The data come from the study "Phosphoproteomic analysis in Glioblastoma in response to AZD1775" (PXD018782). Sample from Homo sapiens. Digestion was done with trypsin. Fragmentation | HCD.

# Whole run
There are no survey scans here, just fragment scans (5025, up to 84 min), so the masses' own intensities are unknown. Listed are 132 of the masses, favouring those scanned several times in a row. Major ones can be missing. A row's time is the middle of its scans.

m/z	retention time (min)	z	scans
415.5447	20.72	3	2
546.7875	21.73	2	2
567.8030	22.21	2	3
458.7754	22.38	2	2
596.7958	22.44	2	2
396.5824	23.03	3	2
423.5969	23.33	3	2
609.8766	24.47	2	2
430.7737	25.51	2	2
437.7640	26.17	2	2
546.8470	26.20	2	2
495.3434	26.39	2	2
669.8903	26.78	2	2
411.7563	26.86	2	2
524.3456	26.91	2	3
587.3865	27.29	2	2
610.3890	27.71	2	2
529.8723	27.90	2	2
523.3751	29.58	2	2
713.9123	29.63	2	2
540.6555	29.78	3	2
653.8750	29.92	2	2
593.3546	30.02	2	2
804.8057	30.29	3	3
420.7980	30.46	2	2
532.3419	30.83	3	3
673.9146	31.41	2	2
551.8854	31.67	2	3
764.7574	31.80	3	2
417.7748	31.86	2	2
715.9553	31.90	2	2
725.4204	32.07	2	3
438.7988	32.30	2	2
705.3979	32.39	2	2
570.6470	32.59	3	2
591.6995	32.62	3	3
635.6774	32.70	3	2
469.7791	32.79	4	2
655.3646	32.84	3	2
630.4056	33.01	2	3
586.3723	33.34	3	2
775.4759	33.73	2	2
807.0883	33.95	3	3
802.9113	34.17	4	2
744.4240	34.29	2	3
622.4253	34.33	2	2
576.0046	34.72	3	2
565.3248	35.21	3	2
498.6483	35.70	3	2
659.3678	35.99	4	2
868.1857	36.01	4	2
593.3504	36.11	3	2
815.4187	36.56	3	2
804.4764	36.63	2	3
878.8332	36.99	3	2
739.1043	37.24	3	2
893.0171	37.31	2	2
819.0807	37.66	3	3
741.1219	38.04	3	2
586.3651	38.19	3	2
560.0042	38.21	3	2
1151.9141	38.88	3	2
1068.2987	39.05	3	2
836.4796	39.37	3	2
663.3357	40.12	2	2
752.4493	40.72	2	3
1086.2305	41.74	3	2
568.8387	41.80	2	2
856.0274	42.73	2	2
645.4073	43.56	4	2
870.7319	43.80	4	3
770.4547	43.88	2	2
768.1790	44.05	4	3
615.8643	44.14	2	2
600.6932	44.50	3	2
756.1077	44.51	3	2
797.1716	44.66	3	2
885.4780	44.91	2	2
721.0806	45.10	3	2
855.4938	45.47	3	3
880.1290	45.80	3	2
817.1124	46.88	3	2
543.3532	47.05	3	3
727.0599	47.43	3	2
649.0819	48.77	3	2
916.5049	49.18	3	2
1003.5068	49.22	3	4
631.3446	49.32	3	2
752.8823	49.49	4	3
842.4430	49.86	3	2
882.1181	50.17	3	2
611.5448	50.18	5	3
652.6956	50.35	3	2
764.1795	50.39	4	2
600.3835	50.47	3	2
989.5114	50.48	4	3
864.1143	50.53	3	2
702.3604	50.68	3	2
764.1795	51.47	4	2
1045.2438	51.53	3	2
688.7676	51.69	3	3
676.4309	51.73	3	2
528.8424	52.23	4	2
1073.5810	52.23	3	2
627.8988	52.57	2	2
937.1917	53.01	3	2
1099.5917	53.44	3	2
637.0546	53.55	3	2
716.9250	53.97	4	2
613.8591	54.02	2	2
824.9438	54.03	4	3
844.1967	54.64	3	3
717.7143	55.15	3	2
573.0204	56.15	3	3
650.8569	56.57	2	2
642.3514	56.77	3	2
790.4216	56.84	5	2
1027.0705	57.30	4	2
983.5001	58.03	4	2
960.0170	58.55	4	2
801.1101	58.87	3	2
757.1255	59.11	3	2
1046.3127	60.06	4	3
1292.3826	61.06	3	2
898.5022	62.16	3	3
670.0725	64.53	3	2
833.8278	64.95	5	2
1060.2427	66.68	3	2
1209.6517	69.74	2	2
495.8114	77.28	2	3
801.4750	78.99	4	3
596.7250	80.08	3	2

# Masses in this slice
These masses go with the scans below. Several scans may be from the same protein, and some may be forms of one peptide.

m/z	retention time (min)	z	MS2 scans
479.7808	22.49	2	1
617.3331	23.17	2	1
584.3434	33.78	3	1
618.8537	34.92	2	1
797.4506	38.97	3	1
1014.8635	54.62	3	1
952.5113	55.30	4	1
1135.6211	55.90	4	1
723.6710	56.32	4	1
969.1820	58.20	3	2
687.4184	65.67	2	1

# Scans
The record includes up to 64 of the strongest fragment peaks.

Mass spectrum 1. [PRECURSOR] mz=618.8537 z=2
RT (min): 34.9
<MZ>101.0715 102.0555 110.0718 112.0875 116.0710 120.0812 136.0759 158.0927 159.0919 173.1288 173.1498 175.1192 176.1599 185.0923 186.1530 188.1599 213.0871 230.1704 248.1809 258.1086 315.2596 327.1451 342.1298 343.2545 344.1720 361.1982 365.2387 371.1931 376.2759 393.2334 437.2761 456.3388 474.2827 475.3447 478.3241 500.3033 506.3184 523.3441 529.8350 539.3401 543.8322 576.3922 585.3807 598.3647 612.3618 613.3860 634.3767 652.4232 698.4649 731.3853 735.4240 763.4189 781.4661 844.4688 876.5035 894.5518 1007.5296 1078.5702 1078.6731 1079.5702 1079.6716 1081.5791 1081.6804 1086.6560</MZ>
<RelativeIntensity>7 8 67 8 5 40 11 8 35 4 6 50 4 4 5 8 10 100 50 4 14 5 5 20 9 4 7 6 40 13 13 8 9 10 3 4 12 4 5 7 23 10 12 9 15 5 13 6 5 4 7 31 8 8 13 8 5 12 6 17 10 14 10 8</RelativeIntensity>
Fragment assignments:
175.1192,y1 +R
361.1982,y2 +W
474.2827,y3 +L
731.3853,y5 +QE
844.4688,y6 +I
393.2334,b1 +[+229.1629]-Y
506.3184,b2 +I
634.3767,b3 +Q
763.4189,b4 +E
876.5035,b5 +L
158.0927,y1-NH3
344.1720,y2-NH3
365.2387,a1
478.3241,a2
735.4240,a4
371.1931,IQE internal
101.0715,Imm-Q
102.0555,Imm-E
112.0875,Imm-R-NH3
136.0759,Imm-Y
159.0919,Imm-W
230.1704,whole tag
Best hit: [+229.1629]-YIQELWR
Posterior probability: 99%

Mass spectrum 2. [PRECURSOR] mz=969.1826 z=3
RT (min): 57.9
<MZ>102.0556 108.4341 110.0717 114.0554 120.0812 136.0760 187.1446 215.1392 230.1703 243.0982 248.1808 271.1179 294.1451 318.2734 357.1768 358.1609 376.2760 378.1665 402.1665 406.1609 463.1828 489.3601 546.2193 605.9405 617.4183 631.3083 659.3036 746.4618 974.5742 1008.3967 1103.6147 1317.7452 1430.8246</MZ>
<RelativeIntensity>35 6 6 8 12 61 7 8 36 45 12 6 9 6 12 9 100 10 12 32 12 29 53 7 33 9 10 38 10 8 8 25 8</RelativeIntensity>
Fragment assignments:
376.2760,y1 +K[+229.1629]
489.3601,y2 +L
617.4183,y3 +Q
746.4618,y4 +E
974.5742,y6 +DL
1103.6147,y7 +E
1317.7452,y9 +TL
1430.8246,y10 +I
114.0554,b1 +[+42.0106]-A
243.0982,b2 +E
406.1609,b3 +Y
463.1828,b4 +G
546.2193,b5-H2O
659.3036,b6-H2O
378.1665,a3
187.1446,TL-CO internal
215.1392,TL internal
357.1768,LQD internal
358.1609,LED internal
102.0556,Imm-E
136.0760,Imm-Y
230.1703,whole tag
Best hit: [+42.0106]-AEYGTLLQDLTNNITLEDLEQLK[+229.1629]
Posterior probability: 99%

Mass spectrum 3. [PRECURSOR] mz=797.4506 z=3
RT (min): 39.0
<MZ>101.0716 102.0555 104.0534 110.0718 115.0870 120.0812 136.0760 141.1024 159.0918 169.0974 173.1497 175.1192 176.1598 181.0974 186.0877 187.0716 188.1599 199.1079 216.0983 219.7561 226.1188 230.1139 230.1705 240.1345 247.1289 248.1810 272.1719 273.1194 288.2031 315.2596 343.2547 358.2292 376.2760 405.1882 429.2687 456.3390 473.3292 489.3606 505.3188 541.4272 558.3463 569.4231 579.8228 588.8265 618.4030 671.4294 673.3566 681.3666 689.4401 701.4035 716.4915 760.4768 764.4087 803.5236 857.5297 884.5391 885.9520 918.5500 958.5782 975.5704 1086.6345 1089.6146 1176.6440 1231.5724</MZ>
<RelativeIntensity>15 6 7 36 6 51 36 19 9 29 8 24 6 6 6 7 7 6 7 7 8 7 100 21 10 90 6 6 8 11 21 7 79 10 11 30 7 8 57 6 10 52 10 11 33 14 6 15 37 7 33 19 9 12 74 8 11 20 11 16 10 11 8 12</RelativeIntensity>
Fragment assignments:
376.2760,y1 +K[+229.1629]
505.3188,y2 +E
618.4030,y3 +I
689.4401,y4 +A
760.4768,y5 +A
857.5297,y6 +P
429.2687,y6++
958.5782,y7 +T
1086.6345,y9 +GA
343.2547,b1 +[+229.1629]-L
456.3390,b2 +L
569.4231,b3 +L
716.4915,b4 +F
803.5236,b5 +S
918.5500,b6 +D
975.5704,b7 +G
1089.6146,b8 +N
1176.6440,b9 +S
671.4294,y4-H2O
315.2596,a1
541.4272,a3
141.1024,PA-CO internal
169.0974,PA internal
181.0974,TP-H2O internal
186.0877,QG internal
199.1079,TP internal
216.0983,SQ internal
230.1139,GAT internal
240.1345,PAA internal
273.1194,SQG internal
101.0716,Imm-Q
102.0555,Imm-E
120.0812,Imm-F
230.1705,whole tag
Best hit: [+229.1629]-LLLFSDGNSQGATPAAIEK[+229.1629]
Posterior probability: 99%

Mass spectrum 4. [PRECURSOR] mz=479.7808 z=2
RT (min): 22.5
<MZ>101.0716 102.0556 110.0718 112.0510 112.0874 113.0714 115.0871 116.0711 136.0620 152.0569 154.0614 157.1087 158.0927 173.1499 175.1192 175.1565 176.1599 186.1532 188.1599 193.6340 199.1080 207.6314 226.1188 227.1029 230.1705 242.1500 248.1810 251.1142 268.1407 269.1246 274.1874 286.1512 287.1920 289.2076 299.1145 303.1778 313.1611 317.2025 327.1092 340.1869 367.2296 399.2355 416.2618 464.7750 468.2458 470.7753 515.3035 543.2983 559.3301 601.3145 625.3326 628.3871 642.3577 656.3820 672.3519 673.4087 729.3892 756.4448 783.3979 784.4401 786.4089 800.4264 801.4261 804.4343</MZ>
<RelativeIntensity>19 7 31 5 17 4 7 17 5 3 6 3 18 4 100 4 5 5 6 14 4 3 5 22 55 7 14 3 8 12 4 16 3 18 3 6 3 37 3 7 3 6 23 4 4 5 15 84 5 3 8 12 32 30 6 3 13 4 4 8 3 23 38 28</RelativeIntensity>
Fragment assignments: no ion series assigned
Best hit: no peptide assigned

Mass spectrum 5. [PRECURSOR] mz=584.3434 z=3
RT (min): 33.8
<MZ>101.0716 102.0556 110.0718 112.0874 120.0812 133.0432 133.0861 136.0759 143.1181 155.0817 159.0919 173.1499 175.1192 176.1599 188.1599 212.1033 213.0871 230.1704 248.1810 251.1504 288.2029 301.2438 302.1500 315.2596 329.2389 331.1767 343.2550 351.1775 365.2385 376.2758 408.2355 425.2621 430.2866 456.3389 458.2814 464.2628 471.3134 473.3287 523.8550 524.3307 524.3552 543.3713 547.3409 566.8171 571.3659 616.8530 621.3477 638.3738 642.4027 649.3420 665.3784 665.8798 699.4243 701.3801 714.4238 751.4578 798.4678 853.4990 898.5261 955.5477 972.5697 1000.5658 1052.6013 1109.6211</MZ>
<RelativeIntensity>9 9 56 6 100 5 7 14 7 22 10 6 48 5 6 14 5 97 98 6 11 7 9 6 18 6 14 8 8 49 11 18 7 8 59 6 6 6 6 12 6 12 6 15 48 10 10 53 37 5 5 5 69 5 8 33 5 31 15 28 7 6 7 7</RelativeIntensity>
Fragment assignments:
175.1192,y1 +R
288.2029,y2 +L
425.2621,y3 +H
524.3307,y4 +V
638.3738,y5 +N
751.4578,y6 +I
898.5261,y7 +F
955.5477,y8 +G
1052.6013,y9 +P
1109.6211,y10 +G
329.2389,b1 +[+229.1629]-V
458.2814,b2 +E
571.3659,b3 +I
642.4027,b4 +A
699.4243,b5 +G
853.4990,b7 +PG
1000.5658,b8 +F
408.2355,y3-NH3
621.3477,y5-NH3
301.2438,a1
430.2866,a2
543.3713,a3
972.5697,a8
155.0817,GP internal
212.1033,GPG internal
251.1504,HL internal
302.1500,PGF internal
351.1775,NVH internal
464.2628,INVH internal
102.0556,Imm-E
110.0718,Imm-H
112.0874,Imm-R-NH3
120.0812,Imm-F
230.1704,whole tag
Best hit: [+229.1629]-VEIAGPGFINVHLR
Posterior probability: 99%

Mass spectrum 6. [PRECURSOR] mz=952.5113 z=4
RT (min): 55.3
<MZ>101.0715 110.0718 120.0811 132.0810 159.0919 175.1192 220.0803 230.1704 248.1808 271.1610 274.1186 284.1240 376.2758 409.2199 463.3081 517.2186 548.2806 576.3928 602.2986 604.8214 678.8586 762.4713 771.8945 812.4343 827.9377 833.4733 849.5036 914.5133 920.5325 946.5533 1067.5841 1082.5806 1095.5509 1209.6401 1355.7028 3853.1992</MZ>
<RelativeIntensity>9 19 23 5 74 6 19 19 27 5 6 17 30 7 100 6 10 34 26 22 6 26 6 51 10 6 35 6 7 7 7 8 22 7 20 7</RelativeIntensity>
Fragment assignments:
376.2758,y1 +K[+229.1629]
463.3081,y2 +S
576.3928,y3 +L
762.4713,y4 +W
849.5036,y5 +S
602.2986,b4
812.4343,b6 +PL
1095.5509,b9 +PEG
1355.7028,b11 +LF
274.1186,SW internal
284.1240,PEG internal
409.2199,TGHI internal
101.0715,Imm-Q
110.0718,Imm-H
120.0811,Imm-F
159.0919,Imm-W
230.1704,whole tag
Best hit: [+229.1629]-GGEEPLPEGLFWLLVTGHIPTEEQVSWLSK[+229.1629]
Posterior probability: 90%

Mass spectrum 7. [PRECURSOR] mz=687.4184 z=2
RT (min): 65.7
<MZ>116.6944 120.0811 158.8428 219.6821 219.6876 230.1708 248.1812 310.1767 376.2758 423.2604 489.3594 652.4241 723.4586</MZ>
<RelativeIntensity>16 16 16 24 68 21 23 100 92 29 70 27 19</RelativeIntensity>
Fragment assignments:
376.2758,y1 +K[+229.1629]
723.4586,b4
230.1708,whole tag
Best hit: [+229.1629]-RHSLSSTK[+229.1629]
Posterior probability: 75%
Runners-up: something unlisted 25%

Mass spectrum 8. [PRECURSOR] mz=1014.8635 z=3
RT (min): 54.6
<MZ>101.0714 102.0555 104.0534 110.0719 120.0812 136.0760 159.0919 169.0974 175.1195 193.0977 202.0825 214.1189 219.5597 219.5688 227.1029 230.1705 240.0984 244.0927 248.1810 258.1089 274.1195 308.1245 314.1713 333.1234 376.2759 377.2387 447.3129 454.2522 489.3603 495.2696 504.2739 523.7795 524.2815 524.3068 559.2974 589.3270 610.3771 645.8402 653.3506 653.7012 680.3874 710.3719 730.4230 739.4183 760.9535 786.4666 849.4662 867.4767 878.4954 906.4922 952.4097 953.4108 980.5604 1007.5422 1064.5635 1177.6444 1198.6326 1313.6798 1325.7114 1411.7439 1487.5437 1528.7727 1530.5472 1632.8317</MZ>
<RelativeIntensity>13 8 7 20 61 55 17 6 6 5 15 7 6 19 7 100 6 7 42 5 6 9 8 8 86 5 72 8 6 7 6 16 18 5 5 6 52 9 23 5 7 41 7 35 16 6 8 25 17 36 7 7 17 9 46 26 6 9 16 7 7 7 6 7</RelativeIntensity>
Fragment assignments:
376.2759,y1 +K[+229.1629]
447.3129,y2 +A
610.3771,y3 +Y
739.4183,y4 +E
867.4767,y5 +Q
980.5604,y6 +L
1198.6326,y8 +SM
377.2387,b1 +[+229.1629]-F
524.3068,b2 +F
653.3506,b3 +E
710.3719,b4 +G
906.4922,b6 +PV
1007.5422,b7 +T
1064.5635,b8 +G
1177.6444,b9 +I
1411.7439,b11 +FS
849.4662,y5-H2O
878.4954,a6
202.0825,NS internal
214.1189,VN internal
240.0984,QE-H2O internal
258.1089,QE internal
308.1245,SGY internal
333.1234,NSM internal
101.0714,Imm-Q
102.0555,Imm-E
104.0534,Imm-M
120.0812,Imm-F
136.0760,Imm-Y
230.1705,whole tag
Best hit: [+229.1629]-FFEGPVTGIFSGYVNSMLQEYAK[+229.1629]
Posterior probability: 99%

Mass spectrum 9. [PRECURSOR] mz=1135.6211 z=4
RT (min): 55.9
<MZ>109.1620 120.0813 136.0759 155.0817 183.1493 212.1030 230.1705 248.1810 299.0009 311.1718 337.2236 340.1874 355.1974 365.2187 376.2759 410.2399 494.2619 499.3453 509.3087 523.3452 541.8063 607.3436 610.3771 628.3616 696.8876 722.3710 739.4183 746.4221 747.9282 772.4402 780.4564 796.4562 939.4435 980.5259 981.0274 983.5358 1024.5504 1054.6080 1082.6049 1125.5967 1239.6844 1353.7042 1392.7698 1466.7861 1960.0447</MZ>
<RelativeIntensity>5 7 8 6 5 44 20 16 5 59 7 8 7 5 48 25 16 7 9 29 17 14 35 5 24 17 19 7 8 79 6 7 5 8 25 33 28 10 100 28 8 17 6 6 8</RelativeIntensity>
Fragment assignments:
376.2759,y1 +K[+229.1629]
523.3452,y2 +F
610.3771,y3 +S
739.4183,y4 +E
1024.5504,y7 +GDL
1125.5967,y8 +T
1353.7042,y10 +DL
1466.7861,y11 +L
1960.0447,y16
980.5259,y16++
499.3453,b3 +[+229.1629]-VAV
772.4402,b6 +SAD
983.5358,b8 +PN
1082.6049,b9 +V
1392.7698,b12 +PNV
1054.6080,a9
155.0817,PG internal
212.1030,PN internal
311.1718,PNV internal
340.1874,PLE internal
365.2187,PGPL internal
410.2399,VPNV internal
494.2619,PGPLE internal
509.3087,PNVVV internal
607.3436,PGPLEL internal
120.0813,Imm-F
230.1705,whole tag
Best hit: [+229.1629]-VAVSADPNVPNVVVTGLTLVC[+57.0215]SSAPGPLELDLTGDLESFK[+229.1629]
Posterior probability: 90%

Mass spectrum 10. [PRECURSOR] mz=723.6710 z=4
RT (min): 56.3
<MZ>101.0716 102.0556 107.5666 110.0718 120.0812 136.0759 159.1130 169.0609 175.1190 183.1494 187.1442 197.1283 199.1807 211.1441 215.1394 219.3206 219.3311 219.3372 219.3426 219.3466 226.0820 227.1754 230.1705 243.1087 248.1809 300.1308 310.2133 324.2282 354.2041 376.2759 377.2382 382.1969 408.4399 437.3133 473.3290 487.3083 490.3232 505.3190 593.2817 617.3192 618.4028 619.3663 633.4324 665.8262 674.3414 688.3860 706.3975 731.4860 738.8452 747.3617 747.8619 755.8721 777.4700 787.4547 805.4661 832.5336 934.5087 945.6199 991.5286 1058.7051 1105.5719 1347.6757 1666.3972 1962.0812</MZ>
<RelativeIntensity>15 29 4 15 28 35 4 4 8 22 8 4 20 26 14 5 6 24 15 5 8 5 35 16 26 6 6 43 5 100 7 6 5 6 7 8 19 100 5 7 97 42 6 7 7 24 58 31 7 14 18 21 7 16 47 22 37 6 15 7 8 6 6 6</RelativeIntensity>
Fragment assignments:
376.2759,y1 +K[+229.1629]
505.3190,y2 +E
618.4028,y3 +L
731.4860,y4 +L
832.5336,y5 +T
945.6199,y6 +L
1058.7051,y7 +L
377.2382,b1 +[+229.1629]-F
490.3232,b2 +L
619.3663,b3 +E
706.3975,b4 +S
805.4661,b5 +V
934.5087,b6 +E
991.5286,b7 +G
1105.5719,b8 +N
1347.6757,b10 +QN
487.3083,y2-H2O
688.3860,b4-H2O
787.4547,b5-H2O
777.4700,a5
183.1494,PL-CO internal
187.1442,LT-CO internal
197.1283,LT-H2O internal
199.1807,LL-CO internal
211.1441,PL internal
215.1394,LT internal
227.1754,LL internal
243.1087,NQ internal
300.1308,GNQ internal
324.2282,PLL internal
437.3133,PLLL internal
101.0716,Imm-Q
102.0556,Imm-E
120.0812,Imm-F
136.0759,Imm-Y
230.1705,whole tag
Best hit: [+229.1629]-FLESVEGNQNYPLLLLTLLEK[+229.1629]
Posterior probability: 99%

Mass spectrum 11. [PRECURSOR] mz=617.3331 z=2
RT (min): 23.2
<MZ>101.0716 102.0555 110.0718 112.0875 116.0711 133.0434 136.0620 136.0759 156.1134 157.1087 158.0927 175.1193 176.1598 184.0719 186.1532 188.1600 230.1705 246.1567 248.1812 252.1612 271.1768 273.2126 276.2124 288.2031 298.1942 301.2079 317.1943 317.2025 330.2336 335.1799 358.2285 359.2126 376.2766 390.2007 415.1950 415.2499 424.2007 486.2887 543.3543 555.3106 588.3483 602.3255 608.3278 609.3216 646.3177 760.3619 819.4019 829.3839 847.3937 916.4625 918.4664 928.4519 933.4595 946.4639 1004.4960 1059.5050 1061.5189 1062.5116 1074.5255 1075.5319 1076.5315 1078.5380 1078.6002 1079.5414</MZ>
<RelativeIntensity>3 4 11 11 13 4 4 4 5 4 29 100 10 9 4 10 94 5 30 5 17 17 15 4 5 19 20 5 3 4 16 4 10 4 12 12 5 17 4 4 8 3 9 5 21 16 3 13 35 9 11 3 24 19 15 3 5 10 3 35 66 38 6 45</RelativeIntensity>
Fragment assignments:
175.1193,y1 +R
288.2031,y2 +I
588.3483,y5 +NSV
933.4595,y8 +NAC[+57.0215]
301.2079,b1 +[+229.1629]-A
415.2499,b2 +N
486.2887,b3 +A
646.3177,b4 +C[+57.0215]
760.3619,b5 +N
847.3937,b6 +S
946.4639,b7 +V
157.1087,y1-H2O
158.0927,y1-NH3
271.1768,y2-NH3
829.3839,b6-H2O
928.4519,b7-H2O
273.2126,a1
819.4019,a6
918.4664,a7
608.3278,prec-H2O++
112.0875,Imm-R-NH3
133.0434,Imm-C(cam)
230.1705,whole tag
Best hit: [+229.1629]-ANAC[+57.0215]NSVIR
Posterior probability: 99%

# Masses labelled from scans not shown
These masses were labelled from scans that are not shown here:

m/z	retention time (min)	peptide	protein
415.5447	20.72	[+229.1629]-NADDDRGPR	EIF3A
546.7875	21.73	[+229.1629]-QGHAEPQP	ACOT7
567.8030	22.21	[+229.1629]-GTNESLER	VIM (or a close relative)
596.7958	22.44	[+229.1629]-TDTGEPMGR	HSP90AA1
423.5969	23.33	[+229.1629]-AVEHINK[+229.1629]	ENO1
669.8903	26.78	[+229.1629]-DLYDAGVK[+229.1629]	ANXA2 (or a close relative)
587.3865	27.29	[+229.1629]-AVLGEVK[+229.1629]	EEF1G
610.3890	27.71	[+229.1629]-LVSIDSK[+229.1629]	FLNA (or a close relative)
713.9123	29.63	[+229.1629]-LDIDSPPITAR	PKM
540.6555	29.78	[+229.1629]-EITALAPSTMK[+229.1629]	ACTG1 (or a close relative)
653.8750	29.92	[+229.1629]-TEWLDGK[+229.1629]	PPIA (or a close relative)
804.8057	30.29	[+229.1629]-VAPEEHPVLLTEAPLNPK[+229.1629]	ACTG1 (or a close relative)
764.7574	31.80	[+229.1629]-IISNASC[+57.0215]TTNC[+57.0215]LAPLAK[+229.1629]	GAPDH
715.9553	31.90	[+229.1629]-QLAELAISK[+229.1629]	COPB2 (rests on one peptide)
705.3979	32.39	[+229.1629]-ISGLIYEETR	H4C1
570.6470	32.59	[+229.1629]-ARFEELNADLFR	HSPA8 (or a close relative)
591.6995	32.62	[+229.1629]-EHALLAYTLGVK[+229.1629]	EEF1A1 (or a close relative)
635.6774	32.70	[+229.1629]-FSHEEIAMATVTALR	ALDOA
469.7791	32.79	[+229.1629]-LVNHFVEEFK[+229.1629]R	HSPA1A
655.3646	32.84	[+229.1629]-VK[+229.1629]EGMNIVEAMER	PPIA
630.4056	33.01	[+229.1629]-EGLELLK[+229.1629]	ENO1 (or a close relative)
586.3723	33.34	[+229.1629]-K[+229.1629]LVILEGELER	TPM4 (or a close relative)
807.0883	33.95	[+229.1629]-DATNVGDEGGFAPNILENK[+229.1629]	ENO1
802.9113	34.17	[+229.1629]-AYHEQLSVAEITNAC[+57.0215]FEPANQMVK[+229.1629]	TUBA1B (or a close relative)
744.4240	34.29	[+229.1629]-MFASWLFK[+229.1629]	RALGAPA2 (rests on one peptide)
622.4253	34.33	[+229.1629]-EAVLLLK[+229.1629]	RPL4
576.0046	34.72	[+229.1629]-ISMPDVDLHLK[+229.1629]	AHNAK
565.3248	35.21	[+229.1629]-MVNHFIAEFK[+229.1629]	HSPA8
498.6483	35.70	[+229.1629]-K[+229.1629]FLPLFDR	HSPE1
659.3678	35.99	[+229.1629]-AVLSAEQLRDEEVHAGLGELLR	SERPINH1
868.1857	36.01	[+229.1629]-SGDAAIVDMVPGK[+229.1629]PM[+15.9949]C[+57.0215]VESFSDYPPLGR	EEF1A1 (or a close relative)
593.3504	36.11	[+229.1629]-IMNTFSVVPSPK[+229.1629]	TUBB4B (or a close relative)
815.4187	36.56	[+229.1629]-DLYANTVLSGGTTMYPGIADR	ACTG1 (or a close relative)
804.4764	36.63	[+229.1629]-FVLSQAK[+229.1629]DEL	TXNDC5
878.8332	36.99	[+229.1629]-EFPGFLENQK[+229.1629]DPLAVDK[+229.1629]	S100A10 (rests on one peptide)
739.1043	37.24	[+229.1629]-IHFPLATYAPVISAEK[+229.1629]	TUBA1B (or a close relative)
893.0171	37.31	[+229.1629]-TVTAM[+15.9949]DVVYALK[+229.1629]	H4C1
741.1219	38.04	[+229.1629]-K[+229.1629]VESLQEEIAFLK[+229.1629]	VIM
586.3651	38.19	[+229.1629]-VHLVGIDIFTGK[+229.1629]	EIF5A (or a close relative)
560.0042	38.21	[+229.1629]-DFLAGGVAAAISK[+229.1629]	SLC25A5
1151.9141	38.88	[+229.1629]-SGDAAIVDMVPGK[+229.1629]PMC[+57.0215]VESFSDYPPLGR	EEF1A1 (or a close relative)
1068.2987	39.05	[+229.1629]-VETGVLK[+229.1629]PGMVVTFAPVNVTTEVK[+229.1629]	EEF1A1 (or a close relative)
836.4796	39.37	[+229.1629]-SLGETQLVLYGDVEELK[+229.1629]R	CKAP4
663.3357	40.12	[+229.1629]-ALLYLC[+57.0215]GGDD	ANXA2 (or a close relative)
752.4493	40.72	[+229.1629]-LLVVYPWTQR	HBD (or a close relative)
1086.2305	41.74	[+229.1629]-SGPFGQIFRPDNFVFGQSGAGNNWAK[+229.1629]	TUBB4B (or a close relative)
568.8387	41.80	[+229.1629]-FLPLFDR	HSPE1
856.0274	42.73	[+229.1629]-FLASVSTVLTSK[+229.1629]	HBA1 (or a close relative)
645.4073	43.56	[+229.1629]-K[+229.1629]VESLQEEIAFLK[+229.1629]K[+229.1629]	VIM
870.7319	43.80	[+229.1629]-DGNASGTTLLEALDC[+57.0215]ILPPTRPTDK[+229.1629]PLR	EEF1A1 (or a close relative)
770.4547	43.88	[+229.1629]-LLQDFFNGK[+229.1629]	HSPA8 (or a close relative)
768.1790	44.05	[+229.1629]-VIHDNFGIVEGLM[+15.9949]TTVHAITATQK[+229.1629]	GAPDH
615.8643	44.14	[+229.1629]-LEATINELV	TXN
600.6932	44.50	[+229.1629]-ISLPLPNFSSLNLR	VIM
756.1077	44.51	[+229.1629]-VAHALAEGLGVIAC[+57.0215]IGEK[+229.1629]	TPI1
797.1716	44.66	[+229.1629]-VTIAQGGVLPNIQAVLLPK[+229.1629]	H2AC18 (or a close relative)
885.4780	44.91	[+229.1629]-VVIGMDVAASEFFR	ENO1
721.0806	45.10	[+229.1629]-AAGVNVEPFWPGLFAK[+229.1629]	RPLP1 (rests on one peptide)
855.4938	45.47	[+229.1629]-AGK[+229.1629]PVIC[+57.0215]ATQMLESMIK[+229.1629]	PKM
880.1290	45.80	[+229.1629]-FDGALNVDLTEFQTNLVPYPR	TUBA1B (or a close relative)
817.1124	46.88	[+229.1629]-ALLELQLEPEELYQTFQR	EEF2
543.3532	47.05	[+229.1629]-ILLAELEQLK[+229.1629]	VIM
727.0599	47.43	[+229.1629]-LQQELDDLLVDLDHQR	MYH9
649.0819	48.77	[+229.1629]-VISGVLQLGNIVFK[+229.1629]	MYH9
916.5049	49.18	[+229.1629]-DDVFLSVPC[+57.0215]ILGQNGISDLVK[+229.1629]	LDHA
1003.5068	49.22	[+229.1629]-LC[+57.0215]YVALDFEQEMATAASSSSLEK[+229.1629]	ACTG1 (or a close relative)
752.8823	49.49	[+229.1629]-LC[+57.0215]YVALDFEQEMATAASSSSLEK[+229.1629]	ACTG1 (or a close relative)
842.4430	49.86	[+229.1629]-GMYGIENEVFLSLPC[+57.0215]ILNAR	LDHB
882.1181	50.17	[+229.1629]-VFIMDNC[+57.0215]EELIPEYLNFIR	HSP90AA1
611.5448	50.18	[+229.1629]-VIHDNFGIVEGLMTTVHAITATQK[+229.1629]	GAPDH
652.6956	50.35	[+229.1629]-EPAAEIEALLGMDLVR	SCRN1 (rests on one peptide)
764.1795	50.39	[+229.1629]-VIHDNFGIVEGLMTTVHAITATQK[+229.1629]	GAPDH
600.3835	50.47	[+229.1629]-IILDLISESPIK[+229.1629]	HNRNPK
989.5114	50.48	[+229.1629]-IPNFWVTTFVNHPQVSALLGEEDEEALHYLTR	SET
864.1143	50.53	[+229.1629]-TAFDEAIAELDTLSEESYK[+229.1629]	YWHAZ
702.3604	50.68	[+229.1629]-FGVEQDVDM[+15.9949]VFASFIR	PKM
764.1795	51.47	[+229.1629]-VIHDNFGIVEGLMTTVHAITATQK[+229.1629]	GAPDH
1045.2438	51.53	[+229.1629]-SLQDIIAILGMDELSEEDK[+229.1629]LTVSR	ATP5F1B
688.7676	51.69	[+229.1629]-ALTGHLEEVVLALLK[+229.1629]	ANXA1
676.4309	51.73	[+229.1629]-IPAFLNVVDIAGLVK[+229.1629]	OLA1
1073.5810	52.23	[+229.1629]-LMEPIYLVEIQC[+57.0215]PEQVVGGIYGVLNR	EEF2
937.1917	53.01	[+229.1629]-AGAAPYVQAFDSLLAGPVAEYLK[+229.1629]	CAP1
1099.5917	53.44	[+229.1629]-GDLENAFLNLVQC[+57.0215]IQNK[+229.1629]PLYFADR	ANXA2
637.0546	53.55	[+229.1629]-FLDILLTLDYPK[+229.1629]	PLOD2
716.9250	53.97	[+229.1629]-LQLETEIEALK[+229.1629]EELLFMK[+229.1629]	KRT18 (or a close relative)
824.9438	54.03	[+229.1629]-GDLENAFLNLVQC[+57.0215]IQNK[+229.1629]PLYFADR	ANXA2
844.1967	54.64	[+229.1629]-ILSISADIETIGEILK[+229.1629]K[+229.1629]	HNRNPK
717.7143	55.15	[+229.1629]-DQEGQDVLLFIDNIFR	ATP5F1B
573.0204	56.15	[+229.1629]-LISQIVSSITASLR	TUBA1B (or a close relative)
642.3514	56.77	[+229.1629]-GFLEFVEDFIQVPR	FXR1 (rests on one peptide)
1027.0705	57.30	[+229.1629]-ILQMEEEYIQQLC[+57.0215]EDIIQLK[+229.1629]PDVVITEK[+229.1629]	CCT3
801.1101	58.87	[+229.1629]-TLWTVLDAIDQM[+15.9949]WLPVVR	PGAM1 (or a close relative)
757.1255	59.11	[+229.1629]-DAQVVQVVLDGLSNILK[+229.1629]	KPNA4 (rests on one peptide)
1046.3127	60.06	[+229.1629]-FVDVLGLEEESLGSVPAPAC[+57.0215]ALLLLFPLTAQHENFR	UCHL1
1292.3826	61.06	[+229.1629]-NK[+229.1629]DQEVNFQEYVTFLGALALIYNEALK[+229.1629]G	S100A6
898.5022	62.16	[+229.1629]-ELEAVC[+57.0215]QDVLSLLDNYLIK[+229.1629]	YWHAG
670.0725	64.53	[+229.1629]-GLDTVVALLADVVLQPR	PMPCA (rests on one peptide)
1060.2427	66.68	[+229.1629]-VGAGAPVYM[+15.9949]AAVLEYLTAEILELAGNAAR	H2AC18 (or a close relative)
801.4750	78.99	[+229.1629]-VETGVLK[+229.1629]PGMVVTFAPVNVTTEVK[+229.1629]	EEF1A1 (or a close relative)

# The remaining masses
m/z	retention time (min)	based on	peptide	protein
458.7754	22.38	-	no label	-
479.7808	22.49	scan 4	no label	-
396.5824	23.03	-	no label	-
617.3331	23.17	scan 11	[+229.1629]-ANAC[+57.0215]NSVIR	ATP2A1
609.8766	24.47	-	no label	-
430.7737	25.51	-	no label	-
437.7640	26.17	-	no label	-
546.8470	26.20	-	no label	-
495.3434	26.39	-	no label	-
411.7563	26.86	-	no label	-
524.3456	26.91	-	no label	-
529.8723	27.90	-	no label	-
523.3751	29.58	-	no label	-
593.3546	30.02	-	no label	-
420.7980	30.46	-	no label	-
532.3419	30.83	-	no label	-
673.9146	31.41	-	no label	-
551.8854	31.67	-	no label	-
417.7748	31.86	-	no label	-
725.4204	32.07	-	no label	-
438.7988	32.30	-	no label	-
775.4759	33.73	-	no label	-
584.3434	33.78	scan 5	[+229.1629]-VEIAGPGFINVHLR	RARS1
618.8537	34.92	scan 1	[+229.1629]-YIQELWR	RPL15
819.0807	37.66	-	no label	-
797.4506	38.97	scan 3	[+229.1629]-LLLFSDGNSQGATPAAIEK[+229.1629]	COL6A1
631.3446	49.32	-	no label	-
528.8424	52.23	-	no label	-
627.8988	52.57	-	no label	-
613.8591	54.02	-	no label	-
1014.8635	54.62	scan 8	[+229.1629]-FFEGPVTGIFSGYVNSMLQEYAK[+229.1629]	CSE1L
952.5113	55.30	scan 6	[+229.1629]-GGEEPLPEGLFWLLVTGHIPTEEQVSWLSK[+229.1629]	CS
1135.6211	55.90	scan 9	[+229.1629]-VAVSADPNVPNVVVTGLTLVC[+57.0215]SSAPGPLELDLTGDLESFK[+229.1629]	ARHGDIA
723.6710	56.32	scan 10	[+229.1629]-FLESVEGNQNYPLLLLTLLEK[+229.1629]	CSE1L
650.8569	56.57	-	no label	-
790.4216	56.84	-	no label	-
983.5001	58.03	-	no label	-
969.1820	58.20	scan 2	[+42.0106]-AEYGTLLQDLTNNITLEDLEQLK[+229.1629]	PEA15
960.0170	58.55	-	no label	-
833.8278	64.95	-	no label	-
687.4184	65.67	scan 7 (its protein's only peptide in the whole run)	[+229.1629]-RHSLSSTK[+229.1629] (uncertain)	HTT, if the peptide is right (rests on one peptide)
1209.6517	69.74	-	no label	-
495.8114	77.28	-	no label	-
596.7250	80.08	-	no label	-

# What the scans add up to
- Scans 8 and 10: 2 peptides of Exportin-2 (CSE1L, P55060). These scans cover residues 32-52 and 396-418 of its 971 residues.